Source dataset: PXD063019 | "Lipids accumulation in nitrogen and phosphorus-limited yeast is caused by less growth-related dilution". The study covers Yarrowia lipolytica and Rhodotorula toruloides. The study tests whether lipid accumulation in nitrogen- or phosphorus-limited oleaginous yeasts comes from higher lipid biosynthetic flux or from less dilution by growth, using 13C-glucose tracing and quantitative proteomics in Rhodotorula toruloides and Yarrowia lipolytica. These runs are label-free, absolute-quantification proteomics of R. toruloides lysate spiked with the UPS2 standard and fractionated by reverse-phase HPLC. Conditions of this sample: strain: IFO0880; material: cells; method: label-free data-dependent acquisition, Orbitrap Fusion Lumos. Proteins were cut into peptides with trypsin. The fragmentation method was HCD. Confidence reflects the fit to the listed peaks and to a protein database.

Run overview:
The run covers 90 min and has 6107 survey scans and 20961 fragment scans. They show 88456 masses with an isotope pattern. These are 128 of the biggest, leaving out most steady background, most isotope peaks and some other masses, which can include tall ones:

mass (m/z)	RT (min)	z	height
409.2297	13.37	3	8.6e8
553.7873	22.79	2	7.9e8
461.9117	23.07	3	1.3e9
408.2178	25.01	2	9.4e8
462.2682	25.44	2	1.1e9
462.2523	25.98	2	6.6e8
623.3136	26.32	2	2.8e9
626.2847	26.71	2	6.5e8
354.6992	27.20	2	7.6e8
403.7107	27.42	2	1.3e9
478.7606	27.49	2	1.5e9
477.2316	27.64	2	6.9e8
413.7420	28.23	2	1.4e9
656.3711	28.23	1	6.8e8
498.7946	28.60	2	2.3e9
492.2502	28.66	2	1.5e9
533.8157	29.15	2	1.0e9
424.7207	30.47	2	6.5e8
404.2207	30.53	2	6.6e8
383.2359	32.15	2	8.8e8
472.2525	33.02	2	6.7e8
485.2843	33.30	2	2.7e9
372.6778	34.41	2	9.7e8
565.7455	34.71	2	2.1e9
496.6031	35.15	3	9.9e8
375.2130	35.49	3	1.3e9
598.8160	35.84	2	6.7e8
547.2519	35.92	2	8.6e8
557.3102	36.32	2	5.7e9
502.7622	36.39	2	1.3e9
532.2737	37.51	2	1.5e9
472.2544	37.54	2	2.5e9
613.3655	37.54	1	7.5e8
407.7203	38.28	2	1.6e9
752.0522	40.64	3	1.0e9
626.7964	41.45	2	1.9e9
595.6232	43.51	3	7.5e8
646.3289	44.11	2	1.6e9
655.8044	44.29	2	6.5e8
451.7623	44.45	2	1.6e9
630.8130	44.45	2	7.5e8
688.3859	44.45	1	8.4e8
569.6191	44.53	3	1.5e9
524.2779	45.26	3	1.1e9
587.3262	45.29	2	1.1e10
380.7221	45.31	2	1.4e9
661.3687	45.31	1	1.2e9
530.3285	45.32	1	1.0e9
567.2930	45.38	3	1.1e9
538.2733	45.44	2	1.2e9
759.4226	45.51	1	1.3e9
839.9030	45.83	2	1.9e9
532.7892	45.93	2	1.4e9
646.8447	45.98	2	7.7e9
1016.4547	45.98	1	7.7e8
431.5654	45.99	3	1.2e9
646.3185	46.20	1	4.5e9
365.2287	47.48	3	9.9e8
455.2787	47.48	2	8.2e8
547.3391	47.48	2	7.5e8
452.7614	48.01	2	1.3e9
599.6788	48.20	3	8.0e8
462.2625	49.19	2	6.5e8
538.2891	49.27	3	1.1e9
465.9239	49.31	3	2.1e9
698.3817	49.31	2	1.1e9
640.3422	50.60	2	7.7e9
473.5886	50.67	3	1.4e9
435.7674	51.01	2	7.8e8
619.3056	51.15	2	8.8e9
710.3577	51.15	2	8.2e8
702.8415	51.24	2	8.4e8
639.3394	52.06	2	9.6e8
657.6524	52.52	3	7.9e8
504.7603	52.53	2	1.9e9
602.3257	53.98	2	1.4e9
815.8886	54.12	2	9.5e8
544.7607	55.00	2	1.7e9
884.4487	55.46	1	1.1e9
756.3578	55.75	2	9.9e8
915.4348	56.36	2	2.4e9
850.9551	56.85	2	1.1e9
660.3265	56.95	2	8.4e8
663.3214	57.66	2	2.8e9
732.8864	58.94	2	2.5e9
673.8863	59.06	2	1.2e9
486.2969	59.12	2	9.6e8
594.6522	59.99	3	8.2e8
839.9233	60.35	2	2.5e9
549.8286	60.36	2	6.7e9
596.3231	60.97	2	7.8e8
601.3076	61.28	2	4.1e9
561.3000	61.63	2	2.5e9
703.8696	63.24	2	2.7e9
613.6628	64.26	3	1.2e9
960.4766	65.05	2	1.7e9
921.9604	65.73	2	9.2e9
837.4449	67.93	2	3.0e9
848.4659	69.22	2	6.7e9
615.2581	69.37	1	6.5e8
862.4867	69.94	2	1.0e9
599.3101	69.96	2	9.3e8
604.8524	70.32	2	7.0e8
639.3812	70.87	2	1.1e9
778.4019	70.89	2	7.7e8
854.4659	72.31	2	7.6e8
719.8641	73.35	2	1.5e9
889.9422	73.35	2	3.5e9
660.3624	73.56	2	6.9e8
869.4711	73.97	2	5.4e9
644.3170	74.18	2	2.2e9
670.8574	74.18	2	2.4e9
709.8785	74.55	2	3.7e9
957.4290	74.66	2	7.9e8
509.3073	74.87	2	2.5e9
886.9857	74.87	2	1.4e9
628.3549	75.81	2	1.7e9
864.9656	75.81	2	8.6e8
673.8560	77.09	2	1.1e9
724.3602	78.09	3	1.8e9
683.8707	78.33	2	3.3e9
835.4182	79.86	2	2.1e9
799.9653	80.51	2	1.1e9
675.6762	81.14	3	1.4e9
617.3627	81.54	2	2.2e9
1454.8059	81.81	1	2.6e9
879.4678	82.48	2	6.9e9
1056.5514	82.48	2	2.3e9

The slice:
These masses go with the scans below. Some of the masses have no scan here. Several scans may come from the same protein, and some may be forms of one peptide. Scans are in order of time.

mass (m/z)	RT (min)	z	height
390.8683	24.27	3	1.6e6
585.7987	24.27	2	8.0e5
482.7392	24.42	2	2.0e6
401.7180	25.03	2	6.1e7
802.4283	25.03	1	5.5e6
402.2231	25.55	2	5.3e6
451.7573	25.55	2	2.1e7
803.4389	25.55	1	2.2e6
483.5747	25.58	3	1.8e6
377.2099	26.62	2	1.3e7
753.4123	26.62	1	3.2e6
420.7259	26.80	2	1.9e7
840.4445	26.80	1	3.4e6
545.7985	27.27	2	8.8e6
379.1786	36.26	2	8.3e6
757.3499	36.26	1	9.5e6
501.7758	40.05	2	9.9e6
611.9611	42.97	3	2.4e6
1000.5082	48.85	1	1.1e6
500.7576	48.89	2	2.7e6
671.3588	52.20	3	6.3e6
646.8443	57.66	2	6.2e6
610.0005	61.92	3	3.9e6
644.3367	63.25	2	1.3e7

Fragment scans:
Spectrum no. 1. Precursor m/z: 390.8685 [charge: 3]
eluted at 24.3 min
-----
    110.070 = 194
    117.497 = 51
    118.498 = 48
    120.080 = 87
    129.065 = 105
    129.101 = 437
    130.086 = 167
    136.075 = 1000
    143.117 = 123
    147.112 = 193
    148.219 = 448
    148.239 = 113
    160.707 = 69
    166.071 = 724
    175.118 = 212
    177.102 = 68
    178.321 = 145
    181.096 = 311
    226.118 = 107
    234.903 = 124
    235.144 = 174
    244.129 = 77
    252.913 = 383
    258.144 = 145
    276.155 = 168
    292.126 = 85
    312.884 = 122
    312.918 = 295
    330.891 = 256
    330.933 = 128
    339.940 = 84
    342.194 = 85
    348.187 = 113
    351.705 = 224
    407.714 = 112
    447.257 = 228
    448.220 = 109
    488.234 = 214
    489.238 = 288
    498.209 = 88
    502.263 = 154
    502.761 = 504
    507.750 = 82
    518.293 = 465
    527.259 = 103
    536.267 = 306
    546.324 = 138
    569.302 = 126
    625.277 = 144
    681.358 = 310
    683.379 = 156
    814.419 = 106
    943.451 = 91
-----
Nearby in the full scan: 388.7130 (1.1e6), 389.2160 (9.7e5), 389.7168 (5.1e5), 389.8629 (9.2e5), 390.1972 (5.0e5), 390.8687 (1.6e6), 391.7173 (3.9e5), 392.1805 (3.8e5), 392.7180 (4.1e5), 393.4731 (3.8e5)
What it could be: {"VGAEMHVVSNK": "secure"}
Explained peaks:
* 147.112 = y1
* 348.187 = y3
* 447.257 = y4
* 546.324 = y5
* 683.379 = y6
* 342.194 = y6(2+)
* 814.419 = y7
* 407.714 = y7(2+)
* 943.451 = y8
* 507.750 = y9(2+)
* 536.267 = y10(2+)
* 625.277 = b6
* 130.086 = y1-NH3
* 244.129 = y2-NH3
* 527.259 = y10-H2O(2+)
* 129.101 = a2
* 110.070 = H immonium

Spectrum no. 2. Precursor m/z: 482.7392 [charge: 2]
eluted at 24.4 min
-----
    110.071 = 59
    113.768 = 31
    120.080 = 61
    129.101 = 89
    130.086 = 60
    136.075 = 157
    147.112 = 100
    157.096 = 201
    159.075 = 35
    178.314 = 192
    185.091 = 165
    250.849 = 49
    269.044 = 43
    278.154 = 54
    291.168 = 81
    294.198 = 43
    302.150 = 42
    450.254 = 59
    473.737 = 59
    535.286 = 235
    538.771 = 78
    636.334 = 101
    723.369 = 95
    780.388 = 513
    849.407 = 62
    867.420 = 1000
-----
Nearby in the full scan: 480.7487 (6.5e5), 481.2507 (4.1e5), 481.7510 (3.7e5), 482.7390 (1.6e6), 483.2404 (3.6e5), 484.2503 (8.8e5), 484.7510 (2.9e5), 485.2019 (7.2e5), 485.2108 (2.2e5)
What it could be: {"PSGSTPFGSK": "secure"}
Explained peaks:
* 147.112 = y1
* 291.168 = y3
* 535.286 = y5
* 636.334 = y6
* 723.369 = y7
* 780.388 = y8
* 867.420 = y9
* 185.091 = b2
* 129.101 = y1-H2O
* 130.086 = y1-NH3
* 849.407 = y9-H2O
* 157.096 = a2
* 473.737 = precursor-H2O(2+)
* 302.150 = int(PFG)
* 120.080 = F immonium

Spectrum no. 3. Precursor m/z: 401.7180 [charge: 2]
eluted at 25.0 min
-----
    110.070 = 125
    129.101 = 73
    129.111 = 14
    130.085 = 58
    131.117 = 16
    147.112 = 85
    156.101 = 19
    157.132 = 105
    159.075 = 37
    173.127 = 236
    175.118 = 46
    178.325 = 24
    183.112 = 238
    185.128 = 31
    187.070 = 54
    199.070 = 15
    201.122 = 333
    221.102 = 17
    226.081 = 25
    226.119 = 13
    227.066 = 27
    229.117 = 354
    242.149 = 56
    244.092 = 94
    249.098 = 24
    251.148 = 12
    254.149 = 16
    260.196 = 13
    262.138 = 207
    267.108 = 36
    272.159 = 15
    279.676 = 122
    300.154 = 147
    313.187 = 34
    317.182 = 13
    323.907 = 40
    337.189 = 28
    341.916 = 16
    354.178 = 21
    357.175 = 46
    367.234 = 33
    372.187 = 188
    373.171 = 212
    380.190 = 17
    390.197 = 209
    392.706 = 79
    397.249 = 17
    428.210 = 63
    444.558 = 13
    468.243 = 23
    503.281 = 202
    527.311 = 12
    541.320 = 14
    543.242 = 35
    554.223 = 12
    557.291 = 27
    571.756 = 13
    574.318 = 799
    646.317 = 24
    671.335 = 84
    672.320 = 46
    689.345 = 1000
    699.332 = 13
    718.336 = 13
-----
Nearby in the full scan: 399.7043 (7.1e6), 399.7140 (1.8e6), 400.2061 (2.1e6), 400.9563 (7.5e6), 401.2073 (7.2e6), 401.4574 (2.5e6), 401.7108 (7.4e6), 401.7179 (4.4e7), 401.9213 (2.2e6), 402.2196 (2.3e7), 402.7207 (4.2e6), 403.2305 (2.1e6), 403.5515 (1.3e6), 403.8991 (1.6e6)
What it could be: {"LDALQDK": "probable"}
Explained peaks:
* 147.112 = y1
* 262.138 = y2
* 390.197 = y3
* 503.281 = y4
* 574.318 = y5
* 689.345 = y6
* 229.117 = b2
* 300.154 = b3
* 129.101 = y1-H2O
* 130.085 = y1-NH3
* 372.187 = y3-H2O
* 373.171 = y3-NH3
* 557.291 = y5-NH3
* 671.335 = y6-H2O
* 672.320 = y6-NH3
* 201.122 = a2
* 272.159 = a3
* 157.132 = int(AL-CO)
* 159.075 = int(DA-CO)
* 185.128 = int(AL)
* 187.070 = int(DA)
* 242.149 = int(LQ)
* 244.092 = int(QD)
* 313.187 = int(ALQ)
* 357.175 = int(LQD)
* 428.210 = int(DALQ)

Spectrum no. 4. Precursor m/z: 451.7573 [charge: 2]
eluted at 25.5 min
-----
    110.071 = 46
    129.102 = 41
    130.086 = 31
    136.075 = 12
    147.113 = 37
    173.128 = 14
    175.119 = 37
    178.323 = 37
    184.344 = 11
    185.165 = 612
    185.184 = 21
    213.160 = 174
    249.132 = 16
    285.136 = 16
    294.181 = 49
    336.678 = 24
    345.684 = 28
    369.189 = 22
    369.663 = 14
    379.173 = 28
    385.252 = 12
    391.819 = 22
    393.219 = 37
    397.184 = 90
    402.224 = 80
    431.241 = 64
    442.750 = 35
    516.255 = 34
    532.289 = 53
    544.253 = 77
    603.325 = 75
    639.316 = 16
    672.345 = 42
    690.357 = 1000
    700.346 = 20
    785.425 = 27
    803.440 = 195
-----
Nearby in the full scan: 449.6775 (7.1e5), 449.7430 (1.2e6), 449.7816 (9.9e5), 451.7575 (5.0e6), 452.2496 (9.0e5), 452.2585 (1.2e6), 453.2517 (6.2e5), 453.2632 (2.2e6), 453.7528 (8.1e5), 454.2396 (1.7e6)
What it could be: {"VLSATHFK": "secure"}
Explained peaks:
* 147.113 = y1
* 294.181 = y2
* 431.241 = y3
* 532.289 = y4
* 603.325 = y5
* 690.357 = y6
* 345.684 = y6(2+)
* 803.440 = y7
* 402.224 = y7(2+)
* 213.160 = b2
* 129.102 = y1-H2O
* 130.086 = y1-NH3
* 672.345 = y6-H2O
* 336.678 = y6-H2O(2+)
* 785.425 = y7-H2O
* 393.219 = y7-H2O(2+)
* 185.165 = a2
* 442.750 = precursor-H2O(2+)
* 285.136 = int(HF)
* 397.184 = int(SATH)
* 110.071 = H immonium

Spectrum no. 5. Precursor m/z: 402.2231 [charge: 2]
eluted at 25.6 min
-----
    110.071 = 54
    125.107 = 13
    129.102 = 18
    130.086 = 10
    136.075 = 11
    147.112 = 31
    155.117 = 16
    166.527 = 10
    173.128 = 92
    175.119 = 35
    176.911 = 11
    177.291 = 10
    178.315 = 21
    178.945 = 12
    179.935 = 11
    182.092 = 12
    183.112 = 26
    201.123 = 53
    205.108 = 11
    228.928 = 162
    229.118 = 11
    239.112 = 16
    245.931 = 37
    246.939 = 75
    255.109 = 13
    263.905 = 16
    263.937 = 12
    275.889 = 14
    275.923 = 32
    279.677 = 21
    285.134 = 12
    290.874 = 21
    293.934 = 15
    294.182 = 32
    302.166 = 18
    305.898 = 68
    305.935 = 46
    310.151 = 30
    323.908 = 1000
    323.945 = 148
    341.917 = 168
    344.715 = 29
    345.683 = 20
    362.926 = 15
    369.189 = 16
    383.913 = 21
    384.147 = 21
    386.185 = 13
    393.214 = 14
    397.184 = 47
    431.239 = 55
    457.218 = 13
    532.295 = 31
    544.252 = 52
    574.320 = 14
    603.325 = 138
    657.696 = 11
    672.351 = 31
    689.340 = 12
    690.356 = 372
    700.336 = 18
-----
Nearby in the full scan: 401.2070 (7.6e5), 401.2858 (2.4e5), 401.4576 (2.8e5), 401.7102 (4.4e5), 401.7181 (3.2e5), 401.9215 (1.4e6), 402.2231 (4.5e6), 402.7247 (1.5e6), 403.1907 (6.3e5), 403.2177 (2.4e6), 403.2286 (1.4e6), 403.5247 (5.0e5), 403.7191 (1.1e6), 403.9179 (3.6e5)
Against scan 4, this peptide measures about 99.07 Da lighter. The two peak together, so the shorter may have broken off the longer in the ion source. Shared peaks include that scan's y1, y2, y3, y4, y5, y6 and y6(2+).
What it could be: {"LSATHFK": "secure"}
Explained peaks:
* 147.112 = y1
* 294.182 = y2
* 431.239 = y3
* 532.295 = y4
* 603.325 = y5
* 302.166 = y5(2+)
* 690.356 = y6
* 345.683 = y6(2+)
* 201.123 = b2
* 129.102 = y1-H2O
* 130.086 = y1-NH3
* 672.351 = y6-H2O
* 183.112 = b2-H2O
* 173.128 = a2
* 393.214 = precursor-H2O(2+)
* 310.151 = int(ATH)
* 386.185 = int(THF)
* 397.184 = int(SATH)
* 457.218 = int(ATHF)
* 110.071 = H immonium

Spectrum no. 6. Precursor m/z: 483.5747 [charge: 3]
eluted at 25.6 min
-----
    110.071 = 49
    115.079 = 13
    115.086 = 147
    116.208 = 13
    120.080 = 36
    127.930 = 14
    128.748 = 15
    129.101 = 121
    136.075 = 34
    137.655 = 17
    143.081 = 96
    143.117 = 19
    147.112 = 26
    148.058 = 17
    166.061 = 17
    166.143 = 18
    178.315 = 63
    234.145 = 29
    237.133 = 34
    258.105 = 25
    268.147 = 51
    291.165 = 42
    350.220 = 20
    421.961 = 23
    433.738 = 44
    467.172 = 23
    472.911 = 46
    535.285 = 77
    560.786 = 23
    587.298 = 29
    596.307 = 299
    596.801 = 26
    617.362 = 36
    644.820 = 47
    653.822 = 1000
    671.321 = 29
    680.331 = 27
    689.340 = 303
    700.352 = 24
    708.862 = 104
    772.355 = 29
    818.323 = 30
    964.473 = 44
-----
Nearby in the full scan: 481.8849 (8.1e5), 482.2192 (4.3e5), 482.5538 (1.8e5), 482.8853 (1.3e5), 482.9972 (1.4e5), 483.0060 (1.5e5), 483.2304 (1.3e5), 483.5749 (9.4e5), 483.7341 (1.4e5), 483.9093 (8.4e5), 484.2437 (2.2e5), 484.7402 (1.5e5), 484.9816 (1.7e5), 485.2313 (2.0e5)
Relative to scan 2, the neutral mass is about 484.24 Da heavier. Shared peaks include scan 2's y1, y3 and y5.
What it could be: {"AADARPSGSTPFGSK": "secure"}
Explained peaks:
* 147.112 = y1
* 234.145 = y2
* 291.165 = y3
* 535.285 = y5
* 268.147 = y5(2+)
* 964.473 = y10
* 560.786 = y11(2+)
* 596.307 = y12(2+)
* 653.822 = y13(2+)
* 689.340 = y14(2+)
* 143.081 = b2
* 258.105 = b3
* 129.101 = y1-H2O
* 587.298 = y12-H2O(2+)
* 644.820 = y13-H2O(2+)
* 680.331 = y14-H2O(2+)
* 115.086 = a2
* 120.080 = F immonium

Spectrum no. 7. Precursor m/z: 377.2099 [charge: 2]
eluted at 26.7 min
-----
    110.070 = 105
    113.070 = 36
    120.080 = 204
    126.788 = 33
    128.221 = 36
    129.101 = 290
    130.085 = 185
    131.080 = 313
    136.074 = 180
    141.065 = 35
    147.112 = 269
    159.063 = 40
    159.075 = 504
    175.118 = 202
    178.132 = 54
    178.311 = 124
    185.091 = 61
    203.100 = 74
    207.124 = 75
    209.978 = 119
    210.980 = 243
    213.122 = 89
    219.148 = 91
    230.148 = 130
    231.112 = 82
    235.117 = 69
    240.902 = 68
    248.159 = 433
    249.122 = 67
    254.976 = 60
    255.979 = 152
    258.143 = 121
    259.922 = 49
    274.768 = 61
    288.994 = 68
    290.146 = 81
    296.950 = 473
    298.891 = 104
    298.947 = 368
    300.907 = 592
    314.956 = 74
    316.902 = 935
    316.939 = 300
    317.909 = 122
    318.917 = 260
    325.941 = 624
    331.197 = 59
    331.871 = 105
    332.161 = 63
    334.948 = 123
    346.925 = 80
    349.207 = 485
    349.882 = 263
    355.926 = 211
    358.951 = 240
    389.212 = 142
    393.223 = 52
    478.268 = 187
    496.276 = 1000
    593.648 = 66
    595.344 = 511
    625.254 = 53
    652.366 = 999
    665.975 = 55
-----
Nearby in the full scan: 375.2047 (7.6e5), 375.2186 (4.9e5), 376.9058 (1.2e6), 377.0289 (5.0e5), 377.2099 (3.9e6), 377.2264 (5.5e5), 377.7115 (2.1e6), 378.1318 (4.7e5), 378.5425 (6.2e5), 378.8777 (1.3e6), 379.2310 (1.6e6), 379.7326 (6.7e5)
What it could be: {"TGVFTTK": "secure"}
Explained peaks:
* 147.112 = y1
* 248.159 = y2
* 349.207 = y3
* 496.276 = y4
* 595.344 = y5
* 652.366 = y6
* 159.075 = b2
* 258.143 = b3
* 129.101 = y1-H2O
* 130.085 = y1-NH3
* 331.197 = y3-H2O
* 478.268 = y4-H2O
* 141.065 = b2-H2O
* 131.080 = a2
* 230.148 = a3
* 185.091 = int(TT-H2O)
* 203.100 = int(TT)
* 231.112 = int(FT-H2O)
* 249.122 = int(FT)
* 120.080 = F immonium

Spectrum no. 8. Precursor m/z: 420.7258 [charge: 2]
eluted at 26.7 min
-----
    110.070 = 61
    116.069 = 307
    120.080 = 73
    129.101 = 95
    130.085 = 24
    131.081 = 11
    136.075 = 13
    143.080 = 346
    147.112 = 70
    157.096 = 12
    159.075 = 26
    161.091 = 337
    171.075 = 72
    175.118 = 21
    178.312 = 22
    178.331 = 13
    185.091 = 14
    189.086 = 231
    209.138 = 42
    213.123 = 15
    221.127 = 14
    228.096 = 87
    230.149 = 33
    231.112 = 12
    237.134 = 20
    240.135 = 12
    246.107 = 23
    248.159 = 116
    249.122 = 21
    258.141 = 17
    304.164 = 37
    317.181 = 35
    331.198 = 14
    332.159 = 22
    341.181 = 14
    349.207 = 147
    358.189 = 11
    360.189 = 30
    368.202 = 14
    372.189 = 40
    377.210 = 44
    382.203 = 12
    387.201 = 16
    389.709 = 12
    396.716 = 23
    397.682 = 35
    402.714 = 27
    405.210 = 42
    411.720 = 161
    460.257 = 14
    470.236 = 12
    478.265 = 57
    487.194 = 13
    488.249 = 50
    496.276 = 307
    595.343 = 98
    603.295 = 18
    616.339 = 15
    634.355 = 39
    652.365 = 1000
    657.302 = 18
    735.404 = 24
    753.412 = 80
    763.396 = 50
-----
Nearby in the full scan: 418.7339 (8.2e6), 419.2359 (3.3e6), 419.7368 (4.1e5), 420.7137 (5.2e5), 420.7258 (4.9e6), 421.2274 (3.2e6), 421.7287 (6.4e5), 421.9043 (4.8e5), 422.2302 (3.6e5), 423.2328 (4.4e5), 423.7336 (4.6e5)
Compared with scan 7, this peptide measures about 87.03 Da heavier. The peaks in common include scan 7's y1, y2, y3, y4, y5 and y6. Moved by the same mass: scan 7's b2 to 246.107 (b3 here).
What it could be: {"STGVFTTK": "secure"}
Explained peaks:
* 147.112 = y1
* 248.159 = y2
* 349.207 = y3
* 496.276 = y4
* 595.343 = y5
* 652.365 = y6
* 753.412 = y7
* 377.210 = y7(2+)
* 189.086 = b2
* 246.107 = b3
* 129.101 = y1-H2O
* 130.085 = y1-NH3
* 230.149 = y2-H2O
* 331.198 = y3-H2O
* 478.265 = y4-H2O
* 634.355 = y6-H2O
* 735.404 = y7-H2O
* 368.202 = y7-H2O(2+)
* 171.075 = b2-H2O
* 228.096 = b3-H2O
* 161.091 = a2
* 411.720 = precursor-H2O(2+)
* 131.081 = int(TG-CO)
* 157.096 = int(GV)
* 159.075 = int(TG)
* 221.127 = int(FT-CO)
* 231.112 = int(FT-H2O)
* 240.135 = int(TGV-H2O)
* 249.122 = int(FT)
* 258.141 = int(TGV)
* 304.164 = int(GVF)
* 405.210 = int(TGVF)
* 120.080 = F immonium

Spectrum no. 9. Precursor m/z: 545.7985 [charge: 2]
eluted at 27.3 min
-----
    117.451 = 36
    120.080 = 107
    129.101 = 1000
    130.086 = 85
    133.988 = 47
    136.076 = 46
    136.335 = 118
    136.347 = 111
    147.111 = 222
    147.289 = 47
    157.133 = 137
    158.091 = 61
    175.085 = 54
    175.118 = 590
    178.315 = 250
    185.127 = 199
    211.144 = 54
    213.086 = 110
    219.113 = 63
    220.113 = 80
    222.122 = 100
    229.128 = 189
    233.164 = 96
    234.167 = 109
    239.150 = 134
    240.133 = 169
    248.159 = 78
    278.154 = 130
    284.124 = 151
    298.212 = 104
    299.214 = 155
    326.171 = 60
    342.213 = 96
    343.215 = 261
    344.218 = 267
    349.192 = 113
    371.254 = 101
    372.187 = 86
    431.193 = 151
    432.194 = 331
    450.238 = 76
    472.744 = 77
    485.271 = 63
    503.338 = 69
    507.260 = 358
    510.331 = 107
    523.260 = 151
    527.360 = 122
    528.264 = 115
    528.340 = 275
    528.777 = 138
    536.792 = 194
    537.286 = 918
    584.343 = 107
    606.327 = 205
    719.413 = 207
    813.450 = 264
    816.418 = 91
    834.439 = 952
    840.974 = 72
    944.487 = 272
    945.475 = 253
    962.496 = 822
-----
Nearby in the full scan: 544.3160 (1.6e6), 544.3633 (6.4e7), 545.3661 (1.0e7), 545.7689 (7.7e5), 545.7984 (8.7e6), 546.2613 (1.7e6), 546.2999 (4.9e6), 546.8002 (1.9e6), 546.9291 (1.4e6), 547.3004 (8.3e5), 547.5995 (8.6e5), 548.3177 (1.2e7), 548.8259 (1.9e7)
What it could be: {"KQDLVGTAMK": "secure"}
Explained peaks:
* 147.111 = y1
* 278.154 = y2
* 349.192 = y3
* 450.238 = y4
* 507.260 = y5
* 606.327 = y6
* 719.413 = y7
* 834.439 = y8
* 962.496 = y9
* 372.187 = b3
* 485.271 = b4
* 584.343 = b5
* 813.450 = b8
* 944.487 = b9
* 472.744 = b9(2+)
* 129.101 = y1-H2O
* 130.086 = y1-NH3
* 945.475 = y9-NH3
* 239.150 = b2-H2O
* 240.133 = b2-NH3
* 536.792 = precursor-H2O(2+)
* 537.286 = precursor-NH3(2+)

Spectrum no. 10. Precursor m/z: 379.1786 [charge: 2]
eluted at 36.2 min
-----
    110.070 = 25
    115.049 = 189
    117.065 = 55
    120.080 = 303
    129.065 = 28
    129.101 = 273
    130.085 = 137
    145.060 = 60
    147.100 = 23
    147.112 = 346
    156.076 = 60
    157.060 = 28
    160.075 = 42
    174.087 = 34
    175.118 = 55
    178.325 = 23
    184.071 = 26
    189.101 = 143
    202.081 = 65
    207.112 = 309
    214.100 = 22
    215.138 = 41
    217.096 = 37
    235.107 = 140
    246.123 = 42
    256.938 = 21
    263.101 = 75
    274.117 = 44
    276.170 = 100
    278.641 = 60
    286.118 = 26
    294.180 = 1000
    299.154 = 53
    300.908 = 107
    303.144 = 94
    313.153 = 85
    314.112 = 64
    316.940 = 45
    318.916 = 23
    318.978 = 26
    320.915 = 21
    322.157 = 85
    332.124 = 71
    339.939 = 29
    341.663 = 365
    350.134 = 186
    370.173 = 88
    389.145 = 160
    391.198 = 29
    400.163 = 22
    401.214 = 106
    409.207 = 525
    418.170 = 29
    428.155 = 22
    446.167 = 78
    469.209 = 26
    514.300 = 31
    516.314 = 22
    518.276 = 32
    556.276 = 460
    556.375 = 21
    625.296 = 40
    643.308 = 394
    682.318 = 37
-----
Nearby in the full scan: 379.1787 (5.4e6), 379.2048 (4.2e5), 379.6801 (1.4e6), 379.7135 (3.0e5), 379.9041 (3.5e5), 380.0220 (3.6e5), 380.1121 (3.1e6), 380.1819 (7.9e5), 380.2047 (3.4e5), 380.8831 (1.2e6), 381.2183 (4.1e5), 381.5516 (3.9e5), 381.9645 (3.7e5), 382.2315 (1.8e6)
What it could be: {"GGSFDFK": "secure"}
Explained peaks:
* 147.112 = y1
* 294.180 = y2
* 409.207 = y3
* 556.276 = y4
* 278.641 = y4(2+)
* 643.308 = y5
* 322.157 = y5(2+)
* 115.049 = b2
* 202.081 = b3
* 129.101 = y1-H2O
* 130.085 = y1-NH3
* 276.170 = y2-H2O
* 391.198 = y3-H2O
* 625.296 = y5-H2O
* 313.153 = y5-H2O(2+)
* 682.318 = y6-H2O
* 341.663 = y6-H2O(2+)
* 184.071 = b3-H2O
* 446.167 = b5-H2O
* 174.087 = a3
* 370.173 = precursor-H2O(2+)
* 117.065 = int(GS-CO)
* 145.060 = int(GS)
* 207.112 = int(SF-CO)
* 217.096 = int(SF-H2O)
* 235.107 = int(SF)
* 263.101 = int(FD)
* 332.124 = int(SFD-H2O)
* 350.134 = int(SFD)
* 120.080 = F immonium

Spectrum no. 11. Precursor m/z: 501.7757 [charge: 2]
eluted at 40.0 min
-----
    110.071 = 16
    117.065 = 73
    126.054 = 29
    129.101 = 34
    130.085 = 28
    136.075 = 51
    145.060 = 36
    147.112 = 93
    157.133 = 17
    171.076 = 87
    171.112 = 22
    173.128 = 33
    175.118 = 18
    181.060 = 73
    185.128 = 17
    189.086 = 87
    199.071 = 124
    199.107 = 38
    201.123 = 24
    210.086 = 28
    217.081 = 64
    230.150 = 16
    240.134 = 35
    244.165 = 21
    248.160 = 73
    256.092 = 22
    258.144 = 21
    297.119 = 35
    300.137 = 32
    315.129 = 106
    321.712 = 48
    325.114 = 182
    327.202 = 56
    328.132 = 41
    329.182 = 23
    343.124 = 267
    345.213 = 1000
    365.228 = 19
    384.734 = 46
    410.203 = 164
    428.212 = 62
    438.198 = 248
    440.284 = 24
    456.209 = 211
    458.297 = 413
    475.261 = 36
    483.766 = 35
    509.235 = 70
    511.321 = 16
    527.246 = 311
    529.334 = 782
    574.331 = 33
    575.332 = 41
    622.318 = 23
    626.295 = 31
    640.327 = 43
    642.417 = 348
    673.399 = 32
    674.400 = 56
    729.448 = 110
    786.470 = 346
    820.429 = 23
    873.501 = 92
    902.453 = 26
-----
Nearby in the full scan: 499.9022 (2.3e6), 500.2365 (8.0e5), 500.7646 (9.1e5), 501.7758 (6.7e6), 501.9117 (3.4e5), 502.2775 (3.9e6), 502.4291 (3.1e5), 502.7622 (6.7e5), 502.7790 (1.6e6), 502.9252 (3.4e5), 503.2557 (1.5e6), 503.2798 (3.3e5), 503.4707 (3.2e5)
What it could be: {"ESGSLALPTK": "secure"}
Explained peaks:
* 147.112 = y1
* 248.160 = y2
* 345.213 = y3
* 458.297 = y4
* 529.334 = y5
* 642.417 = y6
* 321.712 = y6(2+)
* 729.448 = y7
* 365.228 = y7(2+)
* 786.470 = y8
* 873.501 = y9
* 217.081 = b2
* 129.101 = y1-H2O
* 130.085 = y1-NH3
* 230.150 = y2-H2O
* 327.202 = y3-H2O
* 440.284 = y4-H2O
* 511.321 = y5-H2O
* 384.734 = y8-H2O(2+)
* 199.071 = b2-H2O
* 256.092 = b3-H2O
* 343.124 = b4-H2O
* 456.209 = b5-H2O
* 527.246 = b6-H2O
* 640.327 = b7-H2O
* 189.086 = a2
* 117.065 = int(SG-CO)
* 145.060 = int(SG)
* 157.133 = int(LA-CO)
* 171.112 = int(PT-CO)
* 173.128 = int(SL-CO)
* 185.128 = int(LA)
* 199.107 = int(PT)
* 201.123 = int(SL)
* 240.134 = int(GSL-H2O)
* 258.144 = int(GSL)
* 329.182 = int(GSLA)

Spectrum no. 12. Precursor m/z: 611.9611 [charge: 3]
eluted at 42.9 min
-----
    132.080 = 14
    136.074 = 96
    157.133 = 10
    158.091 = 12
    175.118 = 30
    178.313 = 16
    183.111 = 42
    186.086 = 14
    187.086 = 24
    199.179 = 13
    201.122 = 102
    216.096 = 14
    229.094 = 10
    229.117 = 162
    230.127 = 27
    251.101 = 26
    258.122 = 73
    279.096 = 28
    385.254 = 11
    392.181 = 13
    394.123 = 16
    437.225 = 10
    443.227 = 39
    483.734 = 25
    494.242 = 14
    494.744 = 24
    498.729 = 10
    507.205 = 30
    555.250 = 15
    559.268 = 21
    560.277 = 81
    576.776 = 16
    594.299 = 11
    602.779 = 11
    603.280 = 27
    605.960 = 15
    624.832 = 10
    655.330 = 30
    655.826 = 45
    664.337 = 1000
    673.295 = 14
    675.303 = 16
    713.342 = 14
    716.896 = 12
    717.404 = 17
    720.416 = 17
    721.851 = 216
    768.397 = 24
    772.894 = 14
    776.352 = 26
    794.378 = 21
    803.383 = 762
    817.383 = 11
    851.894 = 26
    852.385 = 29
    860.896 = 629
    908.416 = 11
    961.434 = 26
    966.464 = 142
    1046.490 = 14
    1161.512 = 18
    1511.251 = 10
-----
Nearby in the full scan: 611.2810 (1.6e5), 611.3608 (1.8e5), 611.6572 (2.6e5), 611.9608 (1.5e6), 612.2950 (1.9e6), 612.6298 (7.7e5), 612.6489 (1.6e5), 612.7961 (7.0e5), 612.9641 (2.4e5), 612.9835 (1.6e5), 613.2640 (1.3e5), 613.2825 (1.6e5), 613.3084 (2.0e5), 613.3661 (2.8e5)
What it could be: {"IDYDPLRGQTDGQAER": "secure"}
Explained peaks:
* 175.118 = y1
* 560.277 = y5
* 675.303 = y6
* 776.352 = y7
* 961.434 = y9
* 559.268 = y10(2+)
* 664.337 = y12(2+)
* 721.851 = y13(2+)
* 803.383 = y14(2+)
* 860.896 = y15(2+)
* 229.117 = b2
* 392.181 = b3
* 507.205 = b4
* 437.225 = b7(2+)
* 158.091 = y1-NH3
* 655.330 = y12-H2O(2+)
* 655.826 = y12-NH3(2+)
* 713.342 = y13-NH3(2+)
* 794.378 = y14-H2O(2+)
* 851.894 = y15-H2O(2+)
* 852.385 = y15-NH3(2+)
* 201.122 = a2
* 605.960 = precursor-H2O(3+)
* 186.086 = int(GQ)
* 251.101 = int(DY-CO)
* 279.096 = int(DY)
* 394.123 = int(DYD)
* 136.074 = Y immonium

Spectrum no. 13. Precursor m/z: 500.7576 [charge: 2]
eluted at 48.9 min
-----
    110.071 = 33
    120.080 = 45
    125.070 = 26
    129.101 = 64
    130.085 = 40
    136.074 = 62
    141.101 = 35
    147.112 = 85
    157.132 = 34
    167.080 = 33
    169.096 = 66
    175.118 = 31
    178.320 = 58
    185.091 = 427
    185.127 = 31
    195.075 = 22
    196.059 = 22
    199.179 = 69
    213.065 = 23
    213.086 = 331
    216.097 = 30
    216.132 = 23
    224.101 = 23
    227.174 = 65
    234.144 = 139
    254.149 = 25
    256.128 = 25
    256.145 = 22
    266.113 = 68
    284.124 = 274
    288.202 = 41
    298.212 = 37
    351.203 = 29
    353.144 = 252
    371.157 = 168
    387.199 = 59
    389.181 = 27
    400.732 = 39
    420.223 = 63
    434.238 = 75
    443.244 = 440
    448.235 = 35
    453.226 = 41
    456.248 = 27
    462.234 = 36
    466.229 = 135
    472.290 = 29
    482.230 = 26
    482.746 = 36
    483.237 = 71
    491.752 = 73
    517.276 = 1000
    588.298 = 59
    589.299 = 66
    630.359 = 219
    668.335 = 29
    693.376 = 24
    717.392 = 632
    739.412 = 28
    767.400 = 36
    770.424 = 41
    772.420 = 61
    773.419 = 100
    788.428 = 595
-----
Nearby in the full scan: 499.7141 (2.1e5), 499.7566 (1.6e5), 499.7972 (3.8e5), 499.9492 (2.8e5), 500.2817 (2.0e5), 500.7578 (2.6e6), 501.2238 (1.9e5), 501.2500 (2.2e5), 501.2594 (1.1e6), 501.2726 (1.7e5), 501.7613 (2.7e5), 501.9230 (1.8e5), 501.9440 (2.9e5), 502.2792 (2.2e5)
What it could be: {"DPASIPWSK": "secure"}
Explained peaks:
* 147.112 = y1
* 234.144 = y2
* 420.223 = y3
* 517.276 = y4
* 630.359 = y5
* 717.392 = y6
* 788.428 = y7
* 443.244 = y8(2+)
* 213.086 = b2
* 284.124 = b3
* 371.157 = b4
* 129.101 = y1-H2O
* 130.085 = y1-NH3
* 216.132 = y2-H2O
* 770.424 = y7-H2O
* 434.238 = y8-H2O(2+)
* 195.075 = b2-H2O
* 266.113 = b3-H2O
* 353.144 = b4-H2O
* 466.229 = b5-H2O
* 185.091 = a2
* 256.128 = a3
* 491.752 = precursor-H2O(2+)
* 141.101 = int(PA-CO)
* 169.096 = int(PA)

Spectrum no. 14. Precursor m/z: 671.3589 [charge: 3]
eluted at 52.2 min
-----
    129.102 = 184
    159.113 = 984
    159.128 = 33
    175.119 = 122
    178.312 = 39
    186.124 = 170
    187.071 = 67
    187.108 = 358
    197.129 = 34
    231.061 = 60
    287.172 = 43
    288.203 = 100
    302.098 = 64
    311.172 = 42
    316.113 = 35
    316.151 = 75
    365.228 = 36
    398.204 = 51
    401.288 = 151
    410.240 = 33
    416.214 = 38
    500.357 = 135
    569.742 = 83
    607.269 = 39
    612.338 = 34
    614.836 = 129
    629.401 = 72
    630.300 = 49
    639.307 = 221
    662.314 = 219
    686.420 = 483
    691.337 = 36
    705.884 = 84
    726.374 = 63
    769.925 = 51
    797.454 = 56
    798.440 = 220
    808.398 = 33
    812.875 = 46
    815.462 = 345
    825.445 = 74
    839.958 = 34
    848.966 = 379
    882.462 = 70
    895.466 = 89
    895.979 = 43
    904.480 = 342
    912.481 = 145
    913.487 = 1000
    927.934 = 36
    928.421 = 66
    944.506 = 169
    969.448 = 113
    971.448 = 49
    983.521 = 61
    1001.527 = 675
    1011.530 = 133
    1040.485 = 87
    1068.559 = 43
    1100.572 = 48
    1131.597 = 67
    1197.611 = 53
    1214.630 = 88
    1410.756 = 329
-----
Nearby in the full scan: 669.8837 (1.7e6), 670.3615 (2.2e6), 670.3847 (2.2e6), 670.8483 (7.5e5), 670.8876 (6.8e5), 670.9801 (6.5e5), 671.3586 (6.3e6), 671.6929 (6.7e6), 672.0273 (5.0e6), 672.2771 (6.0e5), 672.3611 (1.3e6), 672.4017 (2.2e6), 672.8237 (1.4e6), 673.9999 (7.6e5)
What it could be: {"SVETGKPVNVGEEGEVLIR": "secure"}
Explained peaks:
* 175.119 = y1
* 288.203 = y2
* 401.288 = y3
* 500.357 = y4
* 629.401 = y5
* 686.420 = y6
* 815.462 = y7
* 944.506 = y8
* 1001.527 = y9
* 1214.630 = y11
* 1410.756 = y13
* 705.884 = y13(2+)
* 769.925 = y14(2+)
* 848.966 = y16(2+)
* 913.487 = y17(2+)
* 187.108 = b2
* 316.151 = b3
* 798.440 = b8
* 912.481 = b9
* 1068.559 = b11
* 1197.611 = b12
* 797.454 = y7-H2O
* 983.521 = y9-H2O
* 839.958 = y16-H2O(2+)
* 904.480 = y17-H2O(2+)
* 159.113 = a2
* 186.124 = int(GK)
* 187.071 = int(GE)
* 197.129 = int(PV)
* 287.172 = int(TGK)
* 311.172 = int(PVN)
* 316.113 = int(GEE)
* 410.240 = int(PVNV)
* 416.214 = int(ETGK)

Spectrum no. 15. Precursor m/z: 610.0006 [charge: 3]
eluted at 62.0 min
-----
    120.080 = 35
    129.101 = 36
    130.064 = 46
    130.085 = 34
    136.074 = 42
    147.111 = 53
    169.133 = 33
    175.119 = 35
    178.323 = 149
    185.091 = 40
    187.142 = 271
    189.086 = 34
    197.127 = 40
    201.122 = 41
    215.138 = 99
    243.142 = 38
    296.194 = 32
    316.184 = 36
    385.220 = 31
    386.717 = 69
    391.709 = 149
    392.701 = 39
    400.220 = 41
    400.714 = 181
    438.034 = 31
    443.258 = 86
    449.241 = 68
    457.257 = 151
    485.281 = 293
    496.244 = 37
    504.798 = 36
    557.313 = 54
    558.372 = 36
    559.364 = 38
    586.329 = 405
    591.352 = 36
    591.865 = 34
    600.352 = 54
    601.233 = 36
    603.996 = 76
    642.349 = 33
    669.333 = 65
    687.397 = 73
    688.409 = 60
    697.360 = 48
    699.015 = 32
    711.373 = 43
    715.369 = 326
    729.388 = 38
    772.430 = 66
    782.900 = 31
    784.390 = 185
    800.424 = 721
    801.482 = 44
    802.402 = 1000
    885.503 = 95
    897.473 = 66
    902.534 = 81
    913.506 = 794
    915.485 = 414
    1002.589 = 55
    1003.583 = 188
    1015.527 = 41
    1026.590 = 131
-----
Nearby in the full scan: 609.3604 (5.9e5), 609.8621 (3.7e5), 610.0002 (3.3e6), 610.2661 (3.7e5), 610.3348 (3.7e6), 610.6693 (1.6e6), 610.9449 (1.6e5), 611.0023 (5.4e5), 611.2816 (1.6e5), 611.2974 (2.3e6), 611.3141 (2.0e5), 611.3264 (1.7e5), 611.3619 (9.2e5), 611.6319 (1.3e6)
What it could be: {"LRDGLSSAILSETPNVR": "secure"}
Explained peaks:
* 175.119 = y1
* 485.281 = y4
* 243.142 = y4(2+)
* 586.329 = y5
* 715.369 = y6
* 802.402 = y7
* 915.485 = y8
* 385.220 = b3
* 642.349 = b6
* 729.388 = b7
* 800.424 = b8
* 400.714 = b8(2+)
* 913.506 = b9
* 457.257 = b9(2+)
* 1026.590 = b10
* 557.313 = b11(2+)
* 697.360 = y6-H2O
* 784.390 = y7-H2O
* 392.701 = y7-H2O(2+)
* 897.473 = y8-H2O
* 449.241 = y8-H2O(2+)
* 711.373 = b7-H2O
* 391.709 = b8-H2O(2+)
* 504.798 = b10-H2O(2+)
* 772.430 = a8
* 603.996 = precursor-H2O(3+)
* 201.122 = int(LS)

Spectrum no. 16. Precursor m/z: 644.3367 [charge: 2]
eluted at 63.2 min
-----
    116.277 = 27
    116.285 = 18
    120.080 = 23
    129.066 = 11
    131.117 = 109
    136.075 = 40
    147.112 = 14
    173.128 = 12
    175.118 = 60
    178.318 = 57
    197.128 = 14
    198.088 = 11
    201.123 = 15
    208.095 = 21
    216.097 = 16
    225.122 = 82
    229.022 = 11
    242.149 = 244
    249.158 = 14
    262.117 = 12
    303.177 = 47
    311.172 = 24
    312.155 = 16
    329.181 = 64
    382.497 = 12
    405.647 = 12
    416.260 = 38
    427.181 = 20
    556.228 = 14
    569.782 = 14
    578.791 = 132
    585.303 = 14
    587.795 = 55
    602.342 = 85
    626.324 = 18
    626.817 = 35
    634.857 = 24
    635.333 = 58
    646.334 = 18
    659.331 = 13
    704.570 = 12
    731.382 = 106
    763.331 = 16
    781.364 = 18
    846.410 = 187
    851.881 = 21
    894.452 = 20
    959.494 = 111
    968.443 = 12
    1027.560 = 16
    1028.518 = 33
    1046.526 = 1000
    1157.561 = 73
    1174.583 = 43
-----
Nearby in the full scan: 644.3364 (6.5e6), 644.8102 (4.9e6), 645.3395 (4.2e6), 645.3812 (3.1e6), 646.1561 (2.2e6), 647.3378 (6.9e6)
What it could be: {"IQSLDEWIQR": "secure"}
Explained peaks:
* 175.118 = y1
* 303.177 = y2
* 416.260 = y3
* 602.342 = y4
* 731.382 = y5
* 846.410 = y6
* 959.494 = y7
* 1046.526 = y8
* 1174.583 = y9
* 587.795 = y9(2+)
* 242.149 = b2
* 329.181 = b3
* 1028.518 = y8-H2O
* 1157.561 = y9-NH3
* 578.791 = y9-H2O(2+)
* 225.122 = b2-NH3
* 311.172 = b3-H2O
* 312.155 = b3-NH3
* 635.333 = precursor-H2O(2+)
* 173.128 = int(SL-CO)
* 198.088 = int(QS-H2O)
* 201.123 = int(SL)
* 216.097 = int(QS)

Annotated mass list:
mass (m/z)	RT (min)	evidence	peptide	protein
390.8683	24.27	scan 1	VGAEMHVVSNK	Protein kinase C-terminal domain-containing protein (A0A2S9ZYL5)
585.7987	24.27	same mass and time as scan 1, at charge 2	VGAEMHVVSNK	Protein kinase C-terminal domain-containing protein (A0A2S9ZYL5)
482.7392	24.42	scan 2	PSGSTPFGSK	vesicle-fusing ATPase (A0A511KFC3)
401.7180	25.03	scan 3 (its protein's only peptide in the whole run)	LDALQDK	ABC efflux transporter (A0A511KKJ5) (rests on one peptide)
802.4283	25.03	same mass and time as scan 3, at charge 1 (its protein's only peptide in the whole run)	LDALQDK	ABC efflux transporter (A0A511KKJ5) (rests on one peptide)
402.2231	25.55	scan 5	LSATHFK	vesicle-fusing ATPase (A0A511KFC3)
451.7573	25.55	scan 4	VLSATHFK	vesicle-fusing ATPase (A0A511KFC3)
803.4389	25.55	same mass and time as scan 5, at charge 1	LSATHFK	vesicle-fusing ATPase (A0A511KFC3)
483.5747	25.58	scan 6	AADARPSGSTPFGSK	vesicle-fusing ATPase (A0A511KFC3)
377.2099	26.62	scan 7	TGVFTTK	Glyceraldehyde-3-phosphate dehydrogenase (A0A0K3CP51)
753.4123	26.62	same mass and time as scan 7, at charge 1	TGVFTTK	Glyceraldehyde-3-phosphate dehydrogenase (A0A0K3CP51)
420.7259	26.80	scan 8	STGVFTTK	Glyceraldehyde-3-phosphate dehydrogenase (A0A0K3CP51)
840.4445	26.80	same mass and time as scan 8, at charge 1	STGVFTTK	Glyceraldehyde-3-phosphate dehydrogenase (A0A0K3CP51)
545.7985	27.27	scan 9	KQDLVGTAMK	vesicle-fusing ATPase (A0A511KFC3)
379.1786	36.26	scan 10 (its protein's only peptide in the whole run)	GGSFDFK	dolichyl-phosphate-mannose--protein mannosyltransferase (A0A0K3C7N4) (rests on one peptide)
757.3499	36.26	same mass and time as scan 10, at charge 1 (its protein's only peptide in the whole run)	GGSFDFK	dolichyl-phosphate-mannose--protein mannosyltransferase (A0A0K3C7N4) (rests on one peptide)
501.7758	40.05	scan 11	ESGSLALPTK	Protein kinase C-terminal domain-containing protein (A0A2S9ZYL5)
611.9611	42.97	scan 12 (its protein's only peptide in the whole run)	IDYDPLRGQTDGQAER	Uncharacterized protein (A0A0K3CFC6) (rests on one peptide)
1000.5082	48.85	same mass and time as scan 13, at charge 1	DPASIPWSK	Glyceraldehyde-3-phosphate dehydrogenase (A0A0K3CP51)
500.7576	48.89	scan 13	DPASIPWSK	Glyceraldehyde-3-phosphate dehydrogenase (A0A0K3CP51)
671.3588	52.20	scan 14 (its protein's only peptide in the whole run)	SVETGKPVNVGEEGEVLIR	4-coumarate-CoA igase (A0A0K3CJK5) (rests on one peptide)
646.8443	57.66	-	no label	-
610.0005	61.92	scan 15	LRDGLSSAILSETPNVR	vesicle-fusing ATPase (A0A511KFC3)
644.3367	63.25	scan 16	IQSLDEWIQR	HOOK protein-domain containing protein (A0A2T0A9Y9)

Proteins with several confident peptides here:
- Scans 1 and 11: 2 peptides of Protein kinase C-terminal domain-containing protein (AAT19DRAFT_10980, A0A2S9ZYL5). These scans cover residues 244-253 and 282-292 of its 753 residues.
- Scans 2, 4, 5, 6, 9 and 15: 6 peptides of vesicle-fusing ATPase (Rt10032_c07g3090, A0A511KFC3). These scans cover residues 115-131, 354-361, 884-898 and 2132-2141 of its 2516 residues.
- Scans 7, 8 and 13: 3 peptides of Glyceraldehyde-3-phosphate dehydrogenase (FGENESH: predicted gene_13.158, A0A0K3CP51). These scans cover residues 36-44 and 53-60 of its 296 residues.